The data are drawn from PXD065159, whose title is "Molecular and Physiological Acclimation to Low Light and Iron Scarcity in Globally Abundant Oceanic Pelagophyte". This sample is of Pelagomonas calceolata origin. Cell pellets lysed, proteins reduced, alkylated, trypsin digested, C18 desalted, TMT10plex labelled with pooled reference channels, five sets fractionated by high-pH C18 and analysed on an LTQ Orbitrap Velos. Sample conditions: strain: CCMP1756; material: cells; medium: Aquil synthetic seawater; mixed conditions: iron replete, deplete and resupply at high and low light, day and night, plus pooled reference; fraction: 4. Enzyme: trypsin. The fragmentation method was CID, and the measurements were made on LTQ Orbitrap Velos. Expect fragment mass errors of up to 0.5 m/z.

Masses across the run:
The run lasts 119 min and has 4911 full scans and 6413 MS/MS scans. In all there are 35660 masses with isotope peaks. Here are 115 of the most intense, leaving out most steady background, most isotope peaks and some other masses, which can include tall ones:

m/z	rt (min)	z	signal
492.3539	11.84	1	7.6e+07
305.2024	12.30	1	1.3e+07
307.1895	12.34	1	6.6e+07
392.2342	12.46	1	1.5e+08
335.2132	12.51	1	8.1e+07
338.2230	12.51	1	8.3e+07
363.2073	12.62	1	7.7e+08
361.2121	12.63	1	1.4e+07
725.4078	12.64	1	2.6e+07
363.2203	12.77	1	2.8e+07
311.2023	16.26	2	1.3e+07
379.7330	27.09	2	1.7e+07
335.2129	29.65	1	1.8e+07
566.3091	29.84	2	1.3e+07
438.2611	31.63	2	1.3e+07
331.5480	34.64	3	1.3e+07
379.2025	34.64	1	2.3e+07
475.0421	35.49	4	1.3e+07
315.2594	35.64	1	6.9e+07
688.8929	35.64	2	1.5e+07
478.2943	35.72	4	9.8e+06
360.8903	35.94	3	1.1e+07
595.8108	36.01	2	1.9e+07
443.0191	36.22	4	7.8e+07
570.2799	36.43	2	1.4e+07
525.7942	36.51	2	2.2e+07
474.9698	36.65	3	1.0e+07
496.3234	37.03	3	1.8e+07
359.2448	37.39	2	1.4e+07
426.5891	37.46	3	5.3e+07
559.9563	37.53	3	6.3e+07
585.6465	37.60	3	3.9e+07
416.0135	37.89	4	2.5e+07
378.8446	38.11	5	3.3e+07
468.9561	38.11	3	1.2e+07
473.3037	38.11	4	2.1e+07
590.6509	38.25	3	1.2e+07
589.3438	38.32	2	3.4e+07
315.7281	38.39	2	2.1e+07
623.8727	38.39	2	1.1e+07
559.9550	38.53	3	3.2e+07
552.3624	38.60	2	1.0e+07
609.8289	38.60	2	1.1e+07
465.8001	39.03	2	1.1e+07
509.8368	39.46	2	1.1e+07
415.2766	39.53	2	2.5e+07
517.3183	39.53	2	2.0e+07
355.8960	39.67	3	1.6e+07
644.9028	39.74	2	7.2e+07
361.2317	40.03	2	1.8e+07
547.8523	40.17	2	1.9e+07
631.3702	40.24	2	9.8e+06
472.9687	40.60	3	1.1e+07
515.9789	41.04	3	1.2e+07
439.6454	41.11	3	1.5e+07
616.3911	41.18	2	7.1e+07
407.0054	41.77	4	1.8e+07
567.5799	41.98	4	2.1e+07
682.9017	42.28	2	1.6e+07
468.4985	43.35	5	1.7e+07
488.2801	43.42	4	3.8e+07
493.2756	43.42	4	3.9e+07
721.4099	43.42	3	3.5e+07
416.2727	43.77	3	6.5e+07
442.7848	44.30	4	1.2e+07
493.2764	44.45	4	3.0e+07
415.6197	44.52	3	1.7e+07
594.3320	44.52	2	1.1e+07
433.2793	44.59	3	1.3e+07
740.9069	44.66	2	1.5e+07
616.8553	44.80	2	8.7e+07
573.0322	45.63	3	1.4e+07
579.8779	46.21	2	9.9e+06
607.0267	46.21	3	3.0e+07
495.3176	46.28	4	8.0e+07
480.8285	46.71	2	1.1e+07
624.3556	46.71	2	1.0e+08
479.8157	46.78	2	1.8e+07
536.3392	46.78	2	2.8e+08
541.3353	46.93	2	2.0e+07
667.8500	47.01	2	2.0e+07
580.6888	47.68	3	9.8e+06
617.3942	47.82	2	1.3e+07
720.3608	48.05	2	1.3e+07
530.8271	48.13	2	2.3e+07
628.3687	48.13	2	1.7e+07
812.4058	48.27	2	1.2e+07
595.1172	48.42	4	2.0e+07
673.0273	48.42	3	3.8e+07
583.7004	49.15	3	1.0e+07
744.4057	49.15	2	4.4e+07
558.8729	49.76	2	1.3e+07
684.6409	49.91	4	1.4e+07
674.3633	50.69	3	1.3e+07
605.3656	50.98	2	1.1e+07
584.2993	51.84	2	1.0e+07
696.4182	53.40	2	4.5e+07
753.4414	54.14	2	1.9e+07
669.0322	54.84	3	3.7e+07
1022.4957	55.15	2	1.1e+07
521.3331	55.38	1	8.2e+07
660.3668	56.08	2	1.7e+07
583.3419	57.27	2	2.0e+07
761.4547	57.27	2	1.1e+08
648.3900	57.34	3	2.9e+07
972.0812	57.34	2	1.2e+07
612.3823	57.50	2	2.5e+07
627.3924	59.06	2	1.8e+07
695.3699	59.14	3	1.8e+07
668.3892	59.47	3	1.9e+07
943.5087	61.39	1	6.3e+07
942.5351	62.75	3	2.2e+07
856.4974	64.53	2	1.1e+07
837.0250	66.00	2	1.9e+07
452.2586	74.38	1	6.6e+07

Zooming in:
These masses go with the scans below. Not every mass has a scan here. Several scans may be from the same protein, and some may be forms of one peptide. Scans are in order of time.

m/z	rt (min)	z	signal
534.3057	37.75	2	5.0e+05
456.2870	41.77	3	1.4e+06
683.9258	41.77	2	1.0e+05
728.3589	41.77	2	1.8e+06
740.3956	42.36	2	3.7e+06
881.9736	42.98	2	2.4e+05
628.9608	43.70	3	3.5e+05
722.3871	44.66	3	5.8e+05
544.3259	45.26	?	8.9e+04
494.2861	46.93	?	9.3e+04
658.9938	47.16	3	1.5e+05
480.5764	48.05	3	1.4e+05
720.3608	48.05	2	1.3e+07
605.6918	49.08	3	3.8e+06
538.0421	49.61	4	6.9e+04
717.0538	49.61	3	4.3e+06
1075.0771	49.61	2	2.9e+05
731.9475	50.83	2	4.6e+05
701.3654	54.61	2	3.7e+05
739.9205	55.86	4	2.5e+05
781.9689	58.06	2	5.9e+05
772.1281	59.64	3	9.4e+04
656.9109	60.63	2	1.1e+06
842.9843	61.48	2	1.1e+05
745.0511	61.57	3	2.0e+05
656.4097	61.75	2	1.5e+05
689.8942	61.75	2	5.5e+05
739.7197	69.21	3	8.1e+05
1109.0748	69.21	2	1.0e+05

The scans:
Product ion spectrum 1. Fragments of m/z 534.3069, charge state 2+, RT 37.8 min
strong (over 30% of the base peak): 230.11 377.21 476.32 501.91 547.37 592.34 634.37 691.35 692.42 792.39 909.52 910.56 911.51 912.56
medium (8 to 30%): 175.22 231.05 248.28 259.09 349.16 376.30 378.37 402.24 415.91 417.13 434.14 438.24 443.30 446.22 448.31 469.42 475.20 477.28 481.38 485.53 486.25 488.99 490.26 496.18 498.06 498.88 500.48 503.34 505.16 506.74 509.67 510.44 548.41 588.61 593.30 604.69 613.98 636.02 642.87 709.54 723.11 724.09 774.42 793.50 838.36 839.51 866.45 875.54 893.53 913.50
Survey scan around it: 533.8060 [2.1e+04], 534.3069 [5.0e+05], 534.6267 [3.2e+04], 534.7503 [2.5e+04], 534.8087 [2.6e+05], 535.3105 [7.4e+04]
What it could be:
- (+229.16)-FVASGTTR (0.99)
Marked peaks: 175.22 (y1), 259.09 (y2-NH3), 349.16 (a1), 377.21 (y3 or b1), 434.14 (y4), 448.31 (a2), 476.32 (b2), 477.28 (b2 isotope), 547.37 (b3), 548.41 (b3 isotope), 592.34 (y6), 593.30 (y6 isotope), 634.37 (b4), 691.35 (y7), 692.42 (y7 isotope), 774.42 (b6-H2O), 792.39 (b6), 793.50 (b6 isotope), 875.54 (b7-H2O), 893.53 (b7)

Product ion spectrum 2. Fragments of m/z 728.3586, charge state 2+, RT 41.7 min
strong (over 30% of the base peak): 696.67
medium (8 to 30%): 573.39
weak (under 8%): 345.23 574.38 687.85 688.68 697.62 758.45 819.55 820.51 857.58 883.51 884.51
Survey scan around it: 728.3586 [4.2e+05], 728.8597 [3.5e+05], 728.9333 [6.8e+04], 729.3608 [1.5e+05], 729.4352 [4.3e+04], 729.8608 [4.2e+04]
What it could be:
- (+229.16)-DLDGQVYNM(+15.99)R (0.90)
Marked peaks: 345.23 (b1), 573.39 (b3), 574.38 (b3 isotope), 758.45 (b5), 857.58 (b6), 883.51 (y7), 884.51 (y7 isotope)

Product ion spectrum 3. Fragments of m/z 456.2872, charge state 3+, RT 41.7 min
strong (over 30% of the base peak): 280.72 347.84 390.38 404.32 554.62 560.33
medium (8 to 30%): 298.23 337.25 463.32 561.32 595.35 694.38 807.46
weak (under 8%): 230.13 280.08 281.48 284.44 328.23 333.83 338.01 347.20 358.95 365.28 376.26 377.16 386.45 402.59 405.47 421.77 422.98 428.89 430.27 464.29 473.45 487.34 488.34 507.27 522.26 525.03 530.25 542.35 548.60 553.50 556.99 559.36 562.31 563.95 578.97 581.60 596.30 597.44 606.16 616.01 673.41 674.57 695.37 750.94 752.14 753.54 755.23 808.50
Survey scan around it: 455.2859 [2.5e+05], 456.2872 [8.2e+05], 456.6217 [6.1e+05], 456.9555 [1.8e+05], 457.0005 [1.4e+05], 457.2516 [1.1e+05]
What it could be:
- (+229.16)-VEHVIPSK(+229.16) (0.99)
Marked peaks: 280.72 (y3^2+), 298.23 (b3^2+), 337.25 (y4^2+), 347.84 (b4^2+), 376.26 (y1), 377.16 (y1 isotope), 404.32 (b5^2+), 463.32 (y2), 464.29 (y2 isotope), 487.34 (b7-H2O^2+), 560.33 (y3), 561.32 (y3 isotope), 595.35 (b3), 596.30 (b3 isotope), 673.41 (y4), 674.57 (y4 isotope), 694.38 (b4), 695.37 (b4 isotope), 807.46 (b5), 808.50 (b5 isotope)

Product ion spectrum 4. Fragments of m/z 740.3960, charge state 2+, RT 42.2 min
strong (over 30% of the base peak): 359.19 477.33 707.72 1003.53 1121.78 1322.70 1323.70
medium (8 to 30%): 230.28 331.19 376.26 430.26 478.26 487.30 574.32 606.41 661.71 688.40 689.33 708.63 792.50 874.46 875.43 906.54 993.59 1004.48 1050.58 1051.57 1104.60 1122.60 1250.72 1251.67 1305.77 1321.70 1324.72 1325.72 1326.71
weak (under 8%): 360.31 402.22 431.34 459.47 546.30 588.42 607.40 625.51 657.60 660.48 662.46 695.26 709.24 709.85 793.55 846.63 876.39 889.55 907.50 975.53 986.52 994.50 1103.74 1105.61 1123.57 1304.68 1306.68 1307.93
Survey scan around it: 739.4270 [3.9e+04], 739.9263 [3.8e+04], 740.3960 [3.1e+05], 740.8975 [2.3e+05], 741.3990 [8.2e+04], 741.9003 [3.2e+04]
What it could be:
- (+229.16)-EAGSNWETK(+229.16) (0.99)
Marked peaks: 331.19 (a1), 359.19 (b1), 360.31 (b1 isotope), 376.26 (y1), 402.22 (a2), 430.26 (b2), 431.34 (b2 isotope), 477.33 (y2), 478.26 (y2 isotope), 487.30 (b3), 546.30 (a4), 574.32 (b4), 588.42 (y3-H2O), 606.41 (y3), 607.40 (y3 isotope), 660.48 (a5), 688.40 (b5), 689.33 (b5 isotope), 792.50 (y4), 793.55 (y4 isotope), 874.46 (b6), 875.43 (b6 isotope), 889.55 (y5-NH3), 906.54 (y5), 907.50 (y5 isotope), 986.52 (b7-NH3), 993.59 (y6), 994.50 (y6 isotope), 1003.53 (b7), 1004.48 (b7 isotope), 1050.58 (y7), 1051.57 (y7 isotope), 1103.74 (y8-H2O), 1104.60 (b8), 1105.61 (b8 isotope), 1121.78 (y8), 1122.60 (y8 isotope)

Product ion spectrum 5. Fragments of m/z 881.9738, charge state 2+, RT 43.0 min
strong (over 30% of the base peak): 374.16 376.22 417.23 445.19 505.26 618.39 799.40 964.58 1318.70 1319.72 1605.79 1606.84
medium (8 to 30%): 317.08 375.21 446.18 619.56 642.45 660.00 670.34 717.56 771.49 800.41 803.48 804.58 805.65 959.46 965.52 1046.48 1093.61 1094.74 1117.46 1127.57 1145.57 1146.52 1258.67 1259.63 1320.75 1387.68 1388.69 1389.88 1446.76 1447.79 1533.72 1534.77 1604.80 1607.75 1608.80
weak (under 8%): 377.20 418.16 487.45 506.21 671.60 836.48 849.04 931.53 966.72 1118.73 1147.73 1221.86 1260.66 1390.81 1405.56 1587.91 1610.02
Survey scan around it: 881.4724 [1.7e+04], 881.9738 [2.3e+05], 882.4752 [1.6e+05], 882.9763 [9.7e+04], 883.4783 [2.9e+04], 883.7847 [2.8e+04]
What it could be:
- (+229.16)-SGAPQEC(+57.02)SVIEK(+229.16) (0.99)
Marked peaks: 317.08 (b1), 374.16 (b2), 375.21 (b2 isotope), 376.22 (y1), 377.20 (y1 isotope), 417.23 (a3), 445.19 (b3), 446.18 (b3 isotope), 487.45 (y2-H2O), 505.26 (y2), 506.21 (y2 isotope), 618.39 (y3), 619.56 (y3 isotope), 642.45 (a5), 660.00 (y9^2+), 670.34 (b5), 717.56 (y4), 799.40 (b6), 800.41 (b6 isotope), 804.58 (y5), 805.65 (y5 isotope), 931.53 (a7), 959.46 (b7), 964.58 (y6), 965.52 (y6 isotope), 1046.48 (b8), 1093.61 (y7), 1094.74 (y7 isotope), 1127.57 (b9-H2O), 1145.57 (b9), 1146.52 (b9 isotope), 1258.67 (b10), 1259.63 (b10 isotope), 1318.70 (y9), 1319.72 (y9 isotope), 1387.68 (b11), 1388.69 (b11 isotope), 1446.76 (y11), 1447.79 (y11 isotope)

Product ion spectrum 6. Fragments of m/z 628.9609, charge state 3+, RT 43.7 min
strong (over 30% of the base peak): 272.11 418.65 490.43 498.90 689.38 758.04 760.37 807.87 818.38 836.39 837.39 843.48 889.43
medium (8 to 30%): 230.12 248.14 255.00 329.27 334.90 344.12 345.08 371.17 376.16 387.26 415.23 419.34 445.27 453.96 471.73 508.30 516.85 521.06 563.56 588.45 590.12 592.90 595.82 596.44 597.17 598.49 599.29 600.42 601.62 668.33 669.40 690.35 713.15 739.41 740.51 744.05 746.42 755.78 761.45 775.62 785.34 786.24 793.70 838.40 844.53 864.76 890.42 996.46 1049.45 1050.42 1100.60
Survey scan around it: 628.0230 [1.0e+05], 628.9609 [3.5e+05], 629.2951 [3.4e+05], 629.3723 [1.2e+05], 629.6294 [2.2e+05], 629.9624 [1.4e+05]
What it could be:
- (+229.16)-DWSAAEC(+57.02)PAC(+57.02)HVPR (0.99)
Marked peaks: 272.11 (y2), 334.90 (y5^2+), 371.17 (y3), 418.65 (y7^2+), 498.90 (y8^2+), 508.30 (y4), 563.56 (y9^2+), 668.33 (y5), 669.40 (y5 isotope), 689.38 (b4 or b10^2+), 739.41 (y6), 740.51 (y6 isotope), 758.04 (b11^2+), 760.37 (b5), 761.45 (b5 isotope), 836.39 (y7), 837.39 (y7 isotope), 889.43 (b6), 890.42 (b6 isotope), 996.46 (y8), 1049.45 (b7), 1050.42 (b7 isotope)

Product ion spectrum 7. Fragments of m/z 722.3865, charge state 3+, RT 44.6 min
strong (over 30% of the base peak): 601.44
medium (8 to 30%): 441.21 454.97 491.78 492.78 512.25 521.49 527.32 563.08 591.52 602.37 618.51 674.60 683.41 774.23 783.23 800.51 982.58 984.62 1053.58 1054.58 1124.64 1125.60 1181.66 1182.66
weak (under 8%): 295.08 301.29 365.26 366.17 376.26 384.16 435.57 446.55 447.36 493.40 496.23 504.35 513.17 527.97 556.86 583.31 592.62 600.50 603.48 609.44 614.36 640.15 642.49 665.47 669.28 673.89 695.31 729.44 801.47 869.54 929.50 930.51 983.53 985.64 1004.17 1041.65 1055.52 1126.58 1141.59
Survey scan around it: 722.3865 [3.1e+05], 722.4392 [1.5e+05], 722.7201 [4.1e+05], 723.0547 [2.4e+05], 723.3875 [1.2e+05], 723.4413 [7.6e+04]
What it could be:
- (+229.16)-NTM(+15.99)NYLAAGPSAQPGAK(+229.16) (0.99)
Marked peaks: 301.29 (y4^2+), 365.26 (y5^2+), 376.26 (y1), 491.78 (b6^2+), 492.78 (y8^2+), 504.35 (y3), 521.49 (y9^2+), 527.32 (b7^2+), 556.86 (y10^2+), 563.08 (b8^2+), 591.52 (b9^2+), 601.44 (y4), 602.37 (y4 isotope), 674.60 (b11-H2O^2+), 683.41 (b11^2+), 729.44 (y5), 783.23 (b13^2+), 800.51 (y6), 801.47 (y6 isotope), 982.58 (b6), 983.53 (b6 isotope), 984.62 (y8), 985.64 (y8 isotope), 1041.65 (y9), 1053.58 (b7), 1054.58 (b7 isotope), 1124.64 (b8), 1125.60 (b8 isotope), 1181.66 (b9), 1182.66 (b9 isotope)

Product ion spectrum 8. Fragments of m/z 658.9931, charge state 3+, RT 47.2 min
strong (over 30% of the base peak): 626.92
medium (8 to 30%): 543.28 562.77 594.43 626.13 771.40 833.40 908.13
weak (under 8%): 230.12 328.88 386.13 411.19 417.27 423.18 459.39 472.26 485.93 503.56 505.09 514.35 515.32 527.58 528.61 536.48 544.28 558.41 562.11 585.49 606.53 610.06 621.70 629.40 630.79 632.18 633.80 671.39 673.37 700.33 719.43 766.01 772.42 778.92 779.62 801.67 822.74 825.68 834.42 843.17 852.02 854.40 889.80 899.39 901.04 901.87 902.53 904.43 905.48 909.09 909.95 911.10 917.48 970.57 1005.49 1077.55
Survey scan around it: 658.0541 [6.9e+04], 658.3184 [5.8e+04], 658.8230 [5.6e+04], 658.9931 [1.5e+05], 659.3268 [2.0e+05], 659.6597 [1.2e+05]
What it could be:
- (+229.16)-GAGGALDQATAC(+57.02)DFHVR (0.99)
Marked peaks: 411.19 (y3), 472.26 (b4), 543.28 (b5), 544.28 (b5 isotope), 558.41 (y4), 562.77 (b11-H2O^2+), 594.43 (y10-NH3^2+), 673.37 (y5), 771.40 (b7), 772.42 (b7 isotope), 833.40 (y6), 834.42 (y6 isotope), 899.39 (b8), 901.04 (b16^2+), 904.43 (y7), 905.48 (y7 isotope), 970.57 (b9), 1005.49 (y8)

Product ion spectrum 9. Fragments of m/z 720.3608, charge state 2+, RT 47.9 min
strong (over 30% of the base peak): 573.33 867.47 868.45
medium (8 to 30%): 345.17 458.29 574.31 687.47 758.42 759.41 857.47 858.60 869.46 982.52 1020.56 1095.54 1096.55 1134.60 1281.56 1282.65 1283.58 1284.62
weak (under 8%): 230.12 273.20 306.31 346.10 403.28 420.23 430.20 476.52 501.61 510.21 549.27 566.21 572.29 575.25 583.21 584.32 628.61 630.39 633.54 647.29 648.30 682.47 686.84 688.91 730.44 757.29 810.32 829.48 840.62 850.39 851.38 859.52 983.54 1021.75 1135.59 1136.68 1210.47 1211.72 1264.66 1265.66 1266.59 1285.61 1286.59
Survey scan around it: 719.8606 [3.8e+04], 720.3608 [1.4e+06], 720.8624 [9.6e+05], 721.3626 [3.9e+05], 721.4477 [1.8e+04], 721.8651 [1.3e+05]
Against scan 2, this peptide measures about 16.00 Da lighter. Shared peaks include scan 2's b1, b3, b5 and b6. Moved by the same mass: that scan's y7 to 867.47.
What it could be:
- (+229.16)-DLDGQVYNMR (0.99)
Marked peaks: 306.31 (y2), 345.17 (b1), 403.28 (y3-NH3), 420.23 (y3), 458.29 (b2), 566.21 (y4-NH3), 573.33 (b3), 574.31 (b3 isotope), 583.21 (y4), 630.39 (b4), 682.47 (y5), 730.44 (a5), 758.42 (b5), 759.41 (b5 isotope), 829.48 (a6), 850.39 (y7-NH3), 851.38 (y7-NH3 isotope), 857.47 (b6), 858.60 (b6 isotope), 867.47 (y7), 868.45 (y7 isotope), 982.52 (y8), 983.54 (y8 isotope), 1020.56 (b7), 1021.75 (b7 isotope), 1095.54 (y9), 1096.55 (y9 isotope), 1134.60 (b8), 1135.59 (b8 isotope), 1265.66 (b9), 1266.59 (b9 isotope)

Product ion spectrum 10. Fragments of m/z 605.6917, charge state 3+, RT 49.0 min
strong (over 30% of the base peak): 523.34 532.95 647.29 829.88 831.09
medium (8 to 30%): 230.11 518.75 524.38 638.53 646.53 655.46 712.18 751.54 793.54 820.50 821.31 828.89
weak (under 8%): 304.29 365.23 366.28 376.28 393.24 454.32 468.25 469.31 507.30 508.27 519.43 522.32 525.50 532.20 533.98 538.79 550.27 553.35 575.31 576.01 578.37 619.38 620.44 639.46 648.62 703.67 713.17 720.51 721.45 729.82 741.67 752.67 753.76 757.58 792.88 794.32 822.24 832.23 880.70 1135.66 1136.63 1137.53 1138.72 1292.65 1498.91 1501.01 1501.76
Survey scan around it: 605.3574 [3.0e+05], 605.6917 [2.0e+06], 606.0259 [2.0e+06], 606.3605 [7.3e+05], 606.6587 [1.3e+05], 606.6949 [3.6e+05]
What it could be:
- (+229.16)-YNAK(+229.16)EIDFK(+229.16) (0.99)
Marked peaks: 365.23 (a1), 393.24 (b1), 468.25 (b4^2+), 507.30 (b2), 508.27 (b2 isotope), 523.34 (y2), 524.38 (y2 isotope), 532.95 (b5^2+), 578.37 (b3), 619.38 (y6^2+), 638.53 (y3), 639.46 (y3 isotope), 647.29 (b7^2+), 712.18 (y8^2+), 720.51 (b8^2+), 751.54 (y4), 752.67 (y4 isotope), 880.70 (y5), 1292.65 (b7)

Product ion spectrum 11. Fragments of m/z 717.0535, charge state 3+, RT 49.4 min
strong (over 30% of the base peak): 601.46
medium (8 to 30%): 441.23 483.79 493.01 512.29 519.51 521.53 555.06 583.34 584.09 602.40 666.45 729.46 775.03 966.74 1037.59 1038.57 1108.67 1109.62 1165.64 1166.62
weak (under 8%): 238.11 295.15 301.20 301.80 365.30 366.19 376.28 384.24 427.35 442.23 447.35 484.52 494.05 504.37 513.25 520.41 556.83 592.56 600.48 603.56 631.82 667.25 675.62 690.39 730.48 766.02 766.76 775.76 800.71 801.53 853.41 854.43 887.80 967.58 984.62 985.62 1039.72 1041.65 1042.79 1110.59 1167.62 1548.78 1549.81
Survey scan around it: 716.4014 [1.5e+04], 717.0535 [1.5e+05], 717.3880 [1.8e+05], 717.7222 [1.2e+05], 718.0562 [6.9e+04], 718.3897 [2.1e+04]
Relative to scan 7, this peptide measures about 16.00 Da lighter. Recurring here: that scan's y4, y4^2+, y5, y8, y8^2+, y9, y9^2+ and y10^2+. Shifted by that mass, divided by the ion's charge: scan 7's b7 to 1037.59, b7^2+ to 519.51, b8 to 1108.67, b8^2+ to 555.06, b9 to 1165.64.
What it could be:
- (+229.16)-NTMNYLAAGPSAQPGAK(+229.16) (0.99)
Marked peaks: 301.20 (y4^2+), 376.28 (y1), 447.35 (y2), 483.79 (y8-H2O^2+ or b6^2+), 493.01 (y8^2+), 504.37 (y3), 512.29 (y9-H2O^2+), 519.51 (b7^2+), 521.53 (y9^2+), 555.06 (b8^2+), 556.83 (y10^2+), 592.56 (y11^2+), 601.46 (y4), 602.40 (y4 isotope), 631.82 (b10^2+), 666.45 (b11-H2O^2+), 675.62 (b11^2+), 690.39 (b4), 729.46 (y5), 766.02 (b13-H2O^2+), 775.03 (b13^2+), 853.41 (b5), 854.43 (b5 isotope), 966.74 (b6 or y8-H2O), 984.62 (y8), 985.62 (y8 isotope), 1037.59 (b7), 1038.57 (b7 isotope), 1041.65 (y9), 1042.79 (y9 isotope), 1108.67 (b8), 1109.62 (b8 isotope), 1165.64 (b9), 1166.62 (b9 isotope), 1548.78 (b13), 1549.81 (b13 isotope)

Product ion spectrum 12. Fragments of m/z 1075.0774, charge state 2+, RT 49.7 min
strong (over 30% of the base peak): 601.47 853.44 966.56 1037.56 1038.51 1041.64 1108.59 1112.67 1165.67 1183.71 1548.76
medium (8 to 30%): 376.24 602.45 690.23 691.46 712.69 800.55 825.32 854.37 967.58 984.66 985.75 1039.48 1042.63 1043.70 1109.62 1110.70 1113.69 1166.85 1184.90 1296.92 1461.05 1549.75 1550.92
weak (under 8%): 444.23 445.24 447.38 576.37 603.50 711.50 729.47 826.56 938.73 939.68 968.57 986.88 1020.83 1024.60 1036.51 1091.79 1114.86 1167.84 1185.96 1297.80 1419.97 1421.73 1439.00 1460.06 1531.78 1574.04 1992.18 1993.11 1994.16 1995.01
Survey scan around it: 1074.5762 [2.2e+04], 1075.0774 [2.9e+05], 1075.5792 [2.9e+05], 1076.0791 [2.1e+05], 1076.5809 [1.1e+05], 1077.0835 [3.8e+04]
The same neutral mass as scan 11, at another charge and at about the same time. The peaks in common include that scan's b9, b13, y1, y2, y4, y5, y8 and y9.
What it could be:
- (+229.16)-NTMNYLAAGPSAQPGAK(+229.16) (0.99)
Marked peaks: 376.24 (y1), 445.24 (b2), 447.38 (y2), 576.37 (b3), 601.47 (y4), 602.45 (y4 isotope), 690.23 (b4), 711.50 (y5-H2O), 729.47 (y5), 800.55 (y6), 825.32 (a5), 853.44 (b5), 854.37 (b5 isotope), 966.56 (b6), 984.66 (y8), 985.75 (y8 isotope), 1024.60 (y9-NH3), 1037.56 (b7), 1038.51 (b7 isotope), 1041.64 (y9), 1042.63 (y9 isotope), 1108.59 (b8), 1109.62 (b8 isotope), 1112.67 (y10), 1113.69 (y10 isotope), 1165.67 (b9), 1166.85 (b9 isotope), 1183.71 (y11), 1184.90 (y11 isotope), 1296.92 (y12), 1297.80 (y12 isotope), 1531.78 (b13-NH3), 1548.76 (b13), 1549.75 (b13 isotope), 1574.04 (y14)

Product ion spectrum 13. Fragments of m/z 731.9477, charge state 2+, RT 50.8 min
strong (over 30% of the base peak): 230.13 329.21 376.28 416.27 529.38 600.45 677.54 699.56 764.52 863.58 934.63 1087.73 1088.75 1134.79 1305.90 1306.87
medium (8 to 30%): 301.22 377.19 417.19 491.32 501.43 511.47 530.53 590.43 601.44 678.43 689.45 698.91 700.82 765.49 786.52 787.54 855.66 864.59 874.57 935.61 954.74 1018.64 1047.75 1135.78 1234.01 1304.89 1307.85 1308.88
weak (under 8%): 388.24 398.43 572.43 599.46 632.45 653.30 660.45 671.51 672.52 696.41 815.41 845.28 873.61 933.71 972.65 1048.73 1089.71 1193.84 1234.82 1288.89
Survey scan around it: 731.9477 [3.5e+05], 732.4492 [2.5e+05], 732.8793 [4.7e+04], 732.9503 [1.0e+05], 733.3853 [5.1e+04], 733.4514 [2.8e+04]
What it could be:
- (+229.16)-VSIAVSSVDK(+229.16) (0.99)
Marked peaks: 301.22 (a1), 329.21 (b1), 376.28 (y1), 377.19 (y1 isotope), 388.24 (a2), 398.43 (b2-H2O), 416.27 (b2), 417.19 (b2 isotope), 491.32 (y2), 501.43 (a3), 511.47 (b3-H2O), 529.38 (b3), 530.53 (b3 isotope), 590.43 (y3), 600.45 (b4), 601.44 (b4 isotope), 660.45 (y4-NH3), 671.51 (a5), 677.54 (y4), 678.43 (y4 isotope), 699.56 (b5), 764.52 (y5), 765.49 (y5 isotope), 786.52 (b6), 787.54 (b6 isotope), 855.66 (b7-H2O), 863.58 (y6), 864.59 (y6 isotope), 873.61 (b7), 934.63 (y7), 935.61 (y7 isotope), 954.74 (b8-H2O), 972.65 (b8), 1047.75 (y8), 1048.73 (y8 isotope), 1087.73 (b9), 1088.75 (b9 isotope), 1134.79 (y9), 1135.78 (y9 isotope)

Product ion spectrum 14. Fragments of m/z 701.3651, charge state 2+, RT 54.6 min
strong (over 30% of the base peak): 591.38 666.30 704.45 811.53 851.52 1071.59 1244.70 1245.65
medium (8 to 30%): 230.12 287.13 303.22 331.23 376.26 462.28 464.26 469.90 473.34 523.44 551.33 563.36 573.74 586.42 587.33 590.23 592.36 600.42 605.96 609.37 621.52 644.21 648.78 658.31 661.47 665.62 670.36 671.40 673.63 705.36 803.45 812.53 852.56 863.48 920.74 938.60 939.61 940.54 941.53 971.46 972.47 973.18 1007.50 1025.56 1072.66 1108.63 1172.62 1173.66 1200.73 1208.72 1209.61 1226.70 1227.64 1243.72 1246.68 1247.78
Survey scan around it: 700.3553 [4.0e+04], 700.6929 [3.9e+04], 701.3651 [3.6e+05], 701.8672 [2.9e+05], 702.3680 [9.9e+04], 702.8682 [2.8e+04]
What it could be:
- (+229.16)-TMELFSSTTR (0.99)
Marked peaks: 303.22 (a1), 331.23 (b1), 462.28 (b2), 464.26 (y4), 551.33 (y5), 563.36 (a3), 591.38 (b3), 592.36 (b3 isotope), 704.45 (b4), 705.36 (b4 isotope), 811.53 (y7), 812.53 (y7 isotope), 851.52 (b5), 852.56 (b5 isotope), 938.60 (b6), 939.61 (b6 isotope), 940.54 (y8), 941.53 (y8 isotope), 1007.50 (b7-H2O), 1025.56 (b7), 1071.59 (y9), 1072.66 (y9 isotope), 1108.63 (b8-H2O)

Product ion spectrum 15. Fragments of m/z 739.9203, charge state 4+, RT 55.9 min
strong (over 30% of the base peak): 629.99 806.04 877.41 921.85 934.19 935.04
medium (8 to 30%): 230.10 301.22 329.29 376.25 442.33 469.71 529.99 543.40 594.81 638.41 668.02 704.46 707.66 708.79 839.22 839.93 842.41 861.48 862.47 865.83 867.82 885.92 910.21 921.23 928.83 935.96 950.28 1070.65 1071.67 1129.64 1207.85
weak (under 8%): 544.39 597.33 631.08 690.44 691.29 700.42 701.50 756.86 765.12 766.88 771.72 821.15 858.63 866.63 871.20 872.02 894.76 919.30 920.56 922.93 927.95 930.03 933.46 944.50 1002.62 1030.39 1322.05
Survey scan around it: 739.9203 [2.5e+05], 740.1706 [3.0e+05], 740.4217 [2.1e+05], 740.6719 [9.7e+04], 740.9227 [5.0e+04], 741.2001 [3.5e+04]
What it could be:
- (+229.16)-VLTPTTLDVK(+229.16)NEEYTRFDK(+229.16) (0.98)
Marked peaks: 301.22 (a1), 329.29 (b1), 376.25 (y1), 442.33 (b2), 529.99 (y6^2+), 543.40 (b3), 544.39 (b3 isotope), 594.81 (y7^2+), 629.99 (y11^3+), 638.41 (y3), 668.02 (y12^3+), 821.15 (b11^2+), 839.22 (y17^3+), 842.41 (b6), 861.48 (b18^3+), 894.76 (y10^2+), 944.50 (y11^2+), 950.28 (b13^2+), 1070.65 (b8), 1071.67 (b8 isotope), 1207.85 (y16^2+)

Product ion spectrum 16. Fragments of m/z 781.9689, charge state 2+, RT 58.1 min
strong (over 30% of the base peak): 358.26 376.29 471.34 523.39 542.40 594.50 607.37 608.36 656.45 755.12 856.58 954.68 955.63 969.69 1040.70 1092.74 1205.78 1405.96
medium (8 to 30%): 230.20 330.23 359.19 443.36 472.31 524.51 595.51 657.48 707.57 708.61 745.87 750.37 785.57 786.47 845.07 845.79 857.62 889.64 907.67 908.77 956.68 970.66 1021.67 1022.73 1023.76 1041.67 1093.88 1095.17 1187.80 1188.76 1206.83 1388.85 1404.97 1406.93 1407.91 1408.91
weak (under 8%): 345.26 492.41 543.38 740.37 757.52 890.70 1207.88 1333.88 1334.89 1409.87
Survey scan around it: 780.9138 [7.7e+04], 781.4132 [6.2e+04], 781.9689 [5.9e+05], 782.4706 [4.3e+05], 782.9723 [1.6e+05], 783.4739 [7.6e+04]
What it could be:
- (+229.16)-QLANEALAFK(+229.16) (0.99)
Marked peaks: 330.23 (a1), 358.26 (b1), 359.19 (b1 isotope), 376.29 (y1), 443.36 (a2), 471.34 (b2), 472.31 (b2 isotope), 523.39 (y2), 542.40 (b3), 543.38 (b3 isotope), 594.50 (y3), 595.51 (y3 isotope), 656.45 (b4), 707.57 (y4), 757.52 (a5), 785.57 (b5), 786.47 (b5 isotope), 856.58 (b6), 857.62 (b6 isotope), 889.64 (y6-H2O), 890.70 (y6-H2O isotope), 907.67 (y6), 908.77 (y6 isotope), 969.69 (b7), 970.66 (b7 isotope), 1021.67 (y7), 1022.73 (y7 isotope), 1040.70 (b8), 1041.67 (b8 isotope), 1092.74 (y8), 1093.88 (y8 isotope), 1187.80 (b9 or y9-H2O), 1205.78 (y9), 1206.83 (y9 isotope)

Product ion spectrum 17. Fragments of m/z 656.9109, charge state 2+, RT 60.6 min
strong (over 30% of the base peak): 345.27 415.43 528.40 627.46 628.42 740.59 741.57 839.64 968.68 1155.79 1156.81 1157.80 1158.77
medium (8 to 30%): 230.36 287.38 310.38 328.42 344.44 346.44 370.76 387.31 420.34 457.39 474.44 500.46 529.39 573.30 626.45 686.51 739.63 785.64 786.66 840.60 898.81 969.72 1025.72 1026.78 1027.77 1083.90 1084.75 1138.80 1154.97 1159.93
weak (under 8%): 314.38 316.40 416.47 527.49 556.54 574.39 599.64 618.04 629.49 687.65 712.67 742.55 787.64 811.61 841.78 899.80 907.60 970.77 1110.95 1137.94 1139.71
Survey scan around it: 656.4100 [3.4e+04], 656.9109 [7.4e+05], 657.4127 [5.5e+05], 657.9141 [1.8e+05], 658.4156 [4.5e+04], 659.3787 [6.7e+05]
What it could be:
- (+229.16)-GGAIVLVEGLR (0.99)
Marked peaks: 287.38 (b1 or y5^2+), 316.40 (a2), 344.44 (b2), 345.27 (y3), 387.31 (a3), 415.43 (b3), 416.47 (b3 isotope), 457.39 (y4-NH3), 474.44 (y4), 500.46 (a4), 528.40 (b4), 529.39 (b4 isotope), 556.54 (y5-NH3), 573.30 (y5), 627.46 (b5), 628.42 (b5 isotope), 686.51 (y6), 687.65 (y6 isotope), 712.67 (a6), 740.59 (b6), 741.57 (b6 isotope), 785.64 (y7), 786.66 (y7 isotope), 811.61 (a7), 839.64 (b7), 840.60 (b7 isotope), 898.81 (y8), 899.80 (y8 isotope), 968.68 (b8), 969.72 (y9), 970.77 (y9 isotope), 1025.72 (b9), 1138.80 (b10), 1139.71 (b10 isotope)

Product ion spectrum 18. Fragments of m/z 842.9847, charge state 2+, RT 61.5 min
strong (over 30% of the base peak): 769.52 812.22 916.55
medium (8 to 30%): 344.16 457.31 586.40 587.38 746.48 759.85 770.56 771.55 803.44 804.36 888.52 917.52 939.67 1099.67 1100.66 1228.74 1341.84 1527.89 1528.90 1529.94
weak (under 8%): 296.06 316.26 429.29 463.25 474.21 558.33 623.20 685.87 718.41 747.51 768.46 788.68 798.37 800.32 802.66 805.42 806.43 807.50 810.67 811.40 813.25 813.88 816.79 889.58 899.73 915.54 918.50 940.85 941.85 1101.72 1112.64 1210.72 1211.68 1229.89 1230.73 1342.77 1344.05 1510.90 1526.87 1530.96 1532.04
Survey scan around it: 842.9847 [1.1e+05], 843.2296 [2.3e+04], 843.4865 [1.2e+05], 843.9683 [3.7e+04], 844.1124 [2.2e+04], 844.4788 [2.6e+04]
What it could be:
- (+229.16)-NLEC(+57.02)GIPVVVLSR (0.99)
Marked peaks: 316.26 (a1), 344.16 (b1), 429.29 (a2), 457.31 (b2), 474.21 (y4), 558.33 (a3), 586.40 (b3), 587.38 (b3 isotope), 718.41 (a4), 746.48 (b4), 747.51 (b4 isotope), 769.52 (y7), 770.56 (y7 isotope), 803.44 (b5), 804.36 (b5 isotope), 888.52 (a6), 916.55 (b6), 917.52 (b6 isotope), 939.67 (y9), 940.85 (y9 isotope), 1099.67 (y10), 1100.66 (y10 isotope), 1112.64 (b8), 1210.72 (y11-H2O), 1228.74 (y11), 1229.89 (y11 isotope), 1341.84 (y12), 1342.77 (y12 isotope), 1510.90 (b12)

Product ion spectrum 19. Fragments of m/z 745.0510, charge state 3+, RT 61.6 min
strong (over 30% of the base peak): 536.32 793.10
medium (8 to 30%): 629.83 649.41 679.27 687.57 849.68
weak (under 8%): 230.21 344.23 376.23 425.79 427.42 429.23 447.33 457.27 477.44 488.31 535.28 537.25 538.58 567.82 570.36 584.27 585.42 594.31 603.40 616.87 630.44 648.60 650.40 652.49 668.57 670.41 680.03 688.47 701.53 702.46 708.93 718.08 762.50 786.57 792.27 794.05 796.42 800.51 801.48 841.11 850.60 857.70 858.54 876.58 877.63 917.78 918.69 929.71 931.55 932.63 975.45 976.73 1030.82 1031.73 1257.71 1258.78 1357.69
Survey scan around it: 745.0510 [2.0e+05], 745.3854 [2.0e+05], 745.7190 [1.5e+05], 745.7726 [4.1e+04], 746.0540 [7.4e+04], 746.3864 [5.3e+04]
What it could be:
- (+229.16)-QFYQDM(+15.99)EAVNLLC(+57.02)K(+229.16) (0.99)
Marked peaks: 376.23 (y1), 536.32 (y2), 537.25 (y2 isotope), 585.42 (b7-H2O^2+), 594.31 (b7^2+), 629.83 (b8^2+), 649.41 (y3), 668.57 (b3), 679.27 (b9^2+), 762.50 (y4), 793.10 (b11^2+), 796.42 (b4), 849.68 (b12^2+), 876.58 (y5), 877.63 (y5 isotope), 975.45 (y6), 1357.69 (b9)

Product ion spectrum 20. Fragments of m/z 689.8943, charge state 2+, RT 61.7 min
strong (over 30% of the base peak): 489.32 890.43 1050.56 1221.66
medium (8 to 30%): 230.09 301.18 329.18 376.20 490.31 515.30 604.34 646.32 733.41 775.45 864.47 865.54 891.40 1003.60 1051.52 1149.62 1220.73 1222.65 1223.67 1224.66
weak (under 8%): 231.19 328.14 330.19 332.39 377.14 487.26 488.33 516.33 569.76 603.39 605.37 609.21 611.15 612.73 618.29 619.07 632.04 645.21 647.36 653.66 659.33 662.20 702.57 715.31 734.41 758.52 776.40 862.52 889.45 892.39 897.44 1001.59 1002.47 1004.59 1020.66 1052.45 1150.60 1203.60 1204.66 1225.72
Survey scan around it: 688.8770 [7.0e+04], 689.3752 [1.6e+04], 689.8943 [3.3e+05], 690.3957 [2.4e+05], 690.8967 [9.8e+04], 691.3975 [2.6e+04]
What it could be:
- (+229.16)-VWMEDLK(+229.16) (0.99)
Marked peaks: 301.18 (a1), 329.18 (b1), 376.20 (y1), 377.14 (y1 isotope), 487.26 (a2), 489.32 (y2), 490.31 (y2 isotope), 515.30 (b2), 516.33 (b2 isotope), 604.34 (y3), 605.37 (y3 isotope), 618.29 (a3), 646.32 (b3), 647.36 (b3 isotope), 715.31 (y4-H2O), 733.41 (y4), 734.41 (y4 isotope), 775.45 (b4), 776.40 (b4 isotope), 862.52 (a5), 864.47 (y5), 865.54 (y5 isotope), 890.43 (b5), 891.40 (b5 isotope), 1003.60 (b6), 1004.59 (b6 isotope), 1050.56 (y6), 1051.52 (y6 isotope)

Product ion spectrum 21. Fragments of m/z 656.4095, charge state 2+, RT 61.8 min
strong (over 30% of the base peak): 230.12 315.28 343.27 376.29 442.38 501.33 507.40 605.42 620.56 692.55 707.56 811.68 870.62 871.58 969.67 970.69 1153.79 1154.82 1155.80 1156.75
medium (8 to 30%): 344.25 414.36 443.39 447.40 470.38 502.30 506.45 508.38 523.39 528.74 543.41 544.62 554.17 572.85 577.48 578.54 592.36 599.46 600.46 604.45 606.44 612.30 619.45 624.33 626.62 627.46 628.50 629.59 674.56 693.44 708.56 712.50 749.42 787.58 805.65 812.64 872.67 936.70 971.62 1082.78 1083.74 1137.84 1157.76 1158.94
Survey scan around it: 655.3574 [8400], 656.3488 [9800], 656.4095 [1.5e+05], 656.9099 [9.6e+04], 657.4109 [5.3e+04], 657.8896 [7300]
What it could be:
- (+229.16)-LVYSIMK(+229.16) (0.95)
Marked peaks: 315.28 (a1), 343.27 (b1), 376.29 (y1), 414.36 (a2), 442.38 (b2), 443.39 (b2 isotope), 507.40 (y2), 508.38 (y2 isotope), 577.48 (a3), 605.42 (b3), 606.44 (b3 isotope), 620.56 (y3), 674.56 (b4-H2O), 692.55 (b4), 693.44 (b4 isotope), 707.56 (y4), 708.56 (y4 isotope), 787.58 (b5-H2O), 805.65 (b5), 870.62 (y5), 871.58 (y5 isotope), 936.70 (b6), 969.67 (y6)

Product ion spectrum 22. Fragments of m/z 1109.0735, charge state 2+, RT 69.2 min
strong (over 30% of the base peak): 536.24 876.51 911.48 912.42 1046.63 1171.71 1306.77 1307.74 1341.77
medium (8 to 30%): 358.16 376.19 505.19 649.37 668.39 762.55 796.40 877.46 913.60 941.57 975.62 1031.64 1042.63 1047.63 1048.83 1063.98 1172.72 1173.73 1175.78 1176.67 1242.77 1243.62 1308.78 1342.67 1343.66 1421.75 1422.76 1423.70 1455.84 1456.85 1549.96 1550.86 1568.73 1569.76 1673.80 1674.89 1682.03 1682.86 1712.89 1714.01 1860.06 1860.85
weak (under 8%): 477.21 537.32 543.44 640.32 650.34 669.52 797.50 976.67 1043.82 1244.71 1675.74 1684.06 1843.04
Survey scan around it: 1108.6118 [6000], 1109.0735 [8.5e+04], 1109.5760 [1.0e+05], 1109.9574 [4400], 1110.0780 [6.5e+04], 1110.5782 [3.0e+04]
Relative to scan 19, the neutral mass is about 16.00 Da lighter. Shared peaks include scan 19's b3, b4, y1, y2, y3, y4, y5 and y6. Shifted by that mass: that scan's b9 to 1341.77.
What it could be:
- (+229.16)-QFYQDMEAVNLLC(+57.02)K(+229.16) (0.99)
Marked peaks: 358.16 (b1), 376.19 (y1), 477.21 (a2), 505.19 (b2), 536.24 (y2), 537.32 (y2 isotope), 640.32 (a3), 649.37 (y3), 668.39 (b3), 669.52 (b3 isotope), 762.55 (y4), 796.40 (b4), 797.50 (b4 isotope), 876.51 (y5), 877.46 (y5 isotope), 911.48 (b5), 912.42 (b5 isotope), 975.62 (y6), 976.67 (y6 isotope), 1042.63 (b6), 1043.82 (b6 isotope), 1046.63 (y7), 1047.63 (y7 isotope), 1171.71 (b7), 1172.72 (b7 isotope), 1175.78 (y8), 1176.67 (y8 isotope), 1242.77 (b8), 1243.62 (b8 isotope), 1306.77 (y9), 1307.74 (y9 isotope), 1341.77 (b9), 1342.67 (b9 isotope), 1421.75 (y10), 1422.76 (y10 isotope), 1455.84 (b10), 1456.85 (b10 isotope), 1549.96 (y11), 1568.73 (b11), 1569.76 (b11 isotope), 1682.03 (b12), 1682.86 (b12 isotope), 1712.89 (y12), 1714.01 (y12 isotope), 1843.04 (y13-NH3), 1860.06 (y13)

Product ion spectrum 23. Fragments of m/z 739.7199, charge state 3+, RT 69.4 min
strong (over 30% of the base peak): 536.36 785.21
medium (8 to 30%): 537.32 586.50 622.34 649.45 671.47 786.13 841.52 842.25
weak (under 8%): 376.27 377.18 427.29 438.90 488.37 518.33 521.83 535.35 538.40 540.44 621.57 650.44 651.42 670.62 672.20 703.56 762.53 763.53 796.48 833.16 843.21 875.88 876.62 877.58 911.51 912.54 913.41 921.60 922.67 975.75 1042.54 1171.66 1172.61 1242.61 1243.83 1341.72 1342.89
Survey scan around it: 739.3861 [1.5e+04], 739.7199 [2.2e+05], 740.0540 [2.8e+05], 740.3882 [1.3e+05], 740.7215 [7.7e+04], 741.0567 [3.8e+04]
Same neutral mass as scan 22, at another charge and at about the same time. Recurring here: scan 22's b6, b8, b9, y1, y2, y3, y4 and y5.
What it could be:
- (+229.16)-QFYQDMEAVNLLC(+57.02)K(+229.16) (0.99)
Marked peaks: 376.27 (y1), 377.18 (y1 isotope), 521.83 (b6^2+), 536.36 (y2), 537.32 (y2 isotope), 586.50 (b7^2+), 649.45 (y3), 671.47 (b9^2+), 762.53 (y4), 763.53 (y4 isotope), 785.21 (b11^2+), 796.48 (b4), 841.52 (b12^2+), 876.62 (y5), 877.58 (y5 isotope), 911.51 (b5), 912.54 (b5 isotope), 1042.54 (b6), 1242.61 (b8), 1341.72 (b9), 1342.89 (b9 isotope)

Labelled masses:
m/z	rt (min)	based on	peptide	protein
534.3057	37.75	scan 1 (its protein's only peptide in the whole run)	(+229.16)-FVASGTTR	Mitochondrial carrier protein (A0A8J2SAC8) (rests on one peptide)
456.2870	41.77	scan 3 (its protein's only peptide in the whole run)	(+229.16)-VEHVIPSK(+229.16)	60S ribosomal protein L21 (A0A6U1KHN8) (rests on one peptide)
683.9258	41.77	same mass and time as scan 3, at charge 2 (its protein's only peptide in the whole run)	(+229.16)-VEHVIPSK(+229.16)	60S ribosomal protein L21 (A0A6U1KHN8) (rests on one peptide)
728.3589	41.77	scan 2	(+229.16)-DLDGQVYNM(+15.99)R	Uncharacterized protein (A0A7S3ZIZ9)
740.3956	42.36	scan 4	(+229.16)-EAGSNWETK(+229.16)	S1 motif domain-containing protein (A0A8J2SXA4)
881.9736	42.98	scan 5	(+229.16)-SGAPQEC(+57.02)SVIEK(+229.16)	Dynein intermediate chain (A0A8J2WWZ9)
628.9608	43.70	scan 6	(+229.16)-DWSAAEC(+57.02)PAC(+57.02)HVPR	Uncharacterized protein (A0A8J2SFI4)
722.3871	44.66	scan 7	(+229.16)-NTM(+15.99)NYLAAGPSAQPGAK(+229.16)	Uncharacterized protein (A0A7S3ZIZ9)
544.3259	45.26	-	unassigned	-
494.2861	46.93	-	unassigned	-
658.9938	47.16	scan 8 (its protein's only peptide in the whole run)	(+229.16)-GAGGALDQATAC(+57.02)DFHVR	Tetratricopeptide repeat protein 21B (A0A8J2X041) (rests on one peptide)
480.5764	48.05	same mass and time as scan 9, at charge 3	(+229.16)-DLDGQVYNMR	Uncharacterized protein (A0A7S3ZIZ9)
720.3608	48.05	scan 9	(+229.16)-DLDGQVYNMR	Uncharacterized protein (A0A7S3ZIZ9)
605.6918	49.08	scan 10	(+229.16)-YNAK(+229.16)EIDFK(+229.16)	Uncharacterized protein (A0A7S3ZIZ9)
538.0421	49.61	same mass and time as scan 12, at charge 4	(+229.16)-NTMNYLAAGPSAQPGAK(+229.16)	Uncharacterized protein (A0A7S3ZIZ9)
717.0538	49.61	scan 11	(+229.16)-NTMNYLAAGPSAQPGAK(+229.16)	Uncharacterized protein (A0A7S3ZIZ9)
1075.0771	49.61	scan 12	(+229.16)-NTMNYLAAGPSAQPGAK(+229.16)	Uncharacterized protein (A0A7S3ZIZ9)
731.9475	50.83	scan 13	(+229.16)-VSIAVSSVDK(+229.16)	Uncharacterized protein (A0A8J2SFI4)
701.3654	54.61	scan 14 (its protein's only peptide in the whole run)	(+229.16)-TMELFSSTTR	AAA+ ATPase domain-containing protein (A0A8J2SC33) (rests on one peptide)
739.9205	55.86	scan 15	(+229.16)-VLTPTTLDVK(+229.16)NEEYTRFDK(+229.16)	S1 motif domain-containing protein (A0A8J2SXA4)
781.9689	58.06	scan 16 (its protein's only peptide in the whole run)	(+229.16)-QLANEALAFK(+229.16)	Uncharacterized protein (A0A7S4EAV9) (rests on one peptide)
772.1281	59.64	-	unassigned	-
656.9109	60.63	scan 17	(+229.16)-GGAIVLVEGLR	S1 motif domain-containing protein (A0A8J2SXA4)
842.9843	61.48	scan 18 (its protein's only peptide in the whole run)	(+229.16)-NLEC(+57.02)GIPVVVLSR	Uncharacterized protein (A0A8J2SV12) (rests on one peptide)
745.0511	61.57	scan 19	(+229.16)-QFYQDM(+15.99)EAVNLLC(+57.02)K(+229.16)	Uncharacterized protein (A0A7S3ZIZ9)
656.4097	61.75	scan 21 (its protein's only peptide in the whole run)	(+229.16)-LVYSIMK(+229.16)	Uncharacterized protein (A0A7S3ZY25) (rests on one peptide)
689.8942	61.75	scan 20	(+229.16)-VWMEDLK(+229.16)	Dynein intermediate chain (A0A8J2WWZ9)
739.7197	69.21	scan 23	(+229.16)-QFYQDMEAVNLLC(+57.02)K(+229.16)	Uncharacterized protein (A0A7S3ZIZ9)
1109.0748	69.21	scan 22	(+229.16)-QFYQDMEAVNLLC(+57.02)K(+229.16)	Uncharacterized protein (A0A7S3ZIZ9)

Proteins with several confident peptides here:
- Scans 2, 7, 9, 10, 11, 12, 19, 22 and 23: 4 peptides of Uncharacterized protein (PCAL00307_LOCUS65, A0A7S3ZIZ9). These scans cover residues 121-129, 158-184 and 189-202 of its 227 residues.
- Scans 4, 15 and 17: 3 peptides of S1 motif domain-containing protein (PECAL_5P09600, A0A8J2SXA4). These scans cover residues 49-57, 60-78 and 220-230 of its 420 residues.
- Scans 5 and 20: 2 peptides of Dynein intermediate chain (PECAL_2P23190, A0A8J2WWZ9). These scans cover residues 251-262 and 392-398 of its 573 residues.
- Scans 6 and 13: 2 peptides of Uncharacterized protein (PECAL_3P09100, A0A8J2SFI4). These scans cover residues 247-260 and 291-300 of its 477 residues.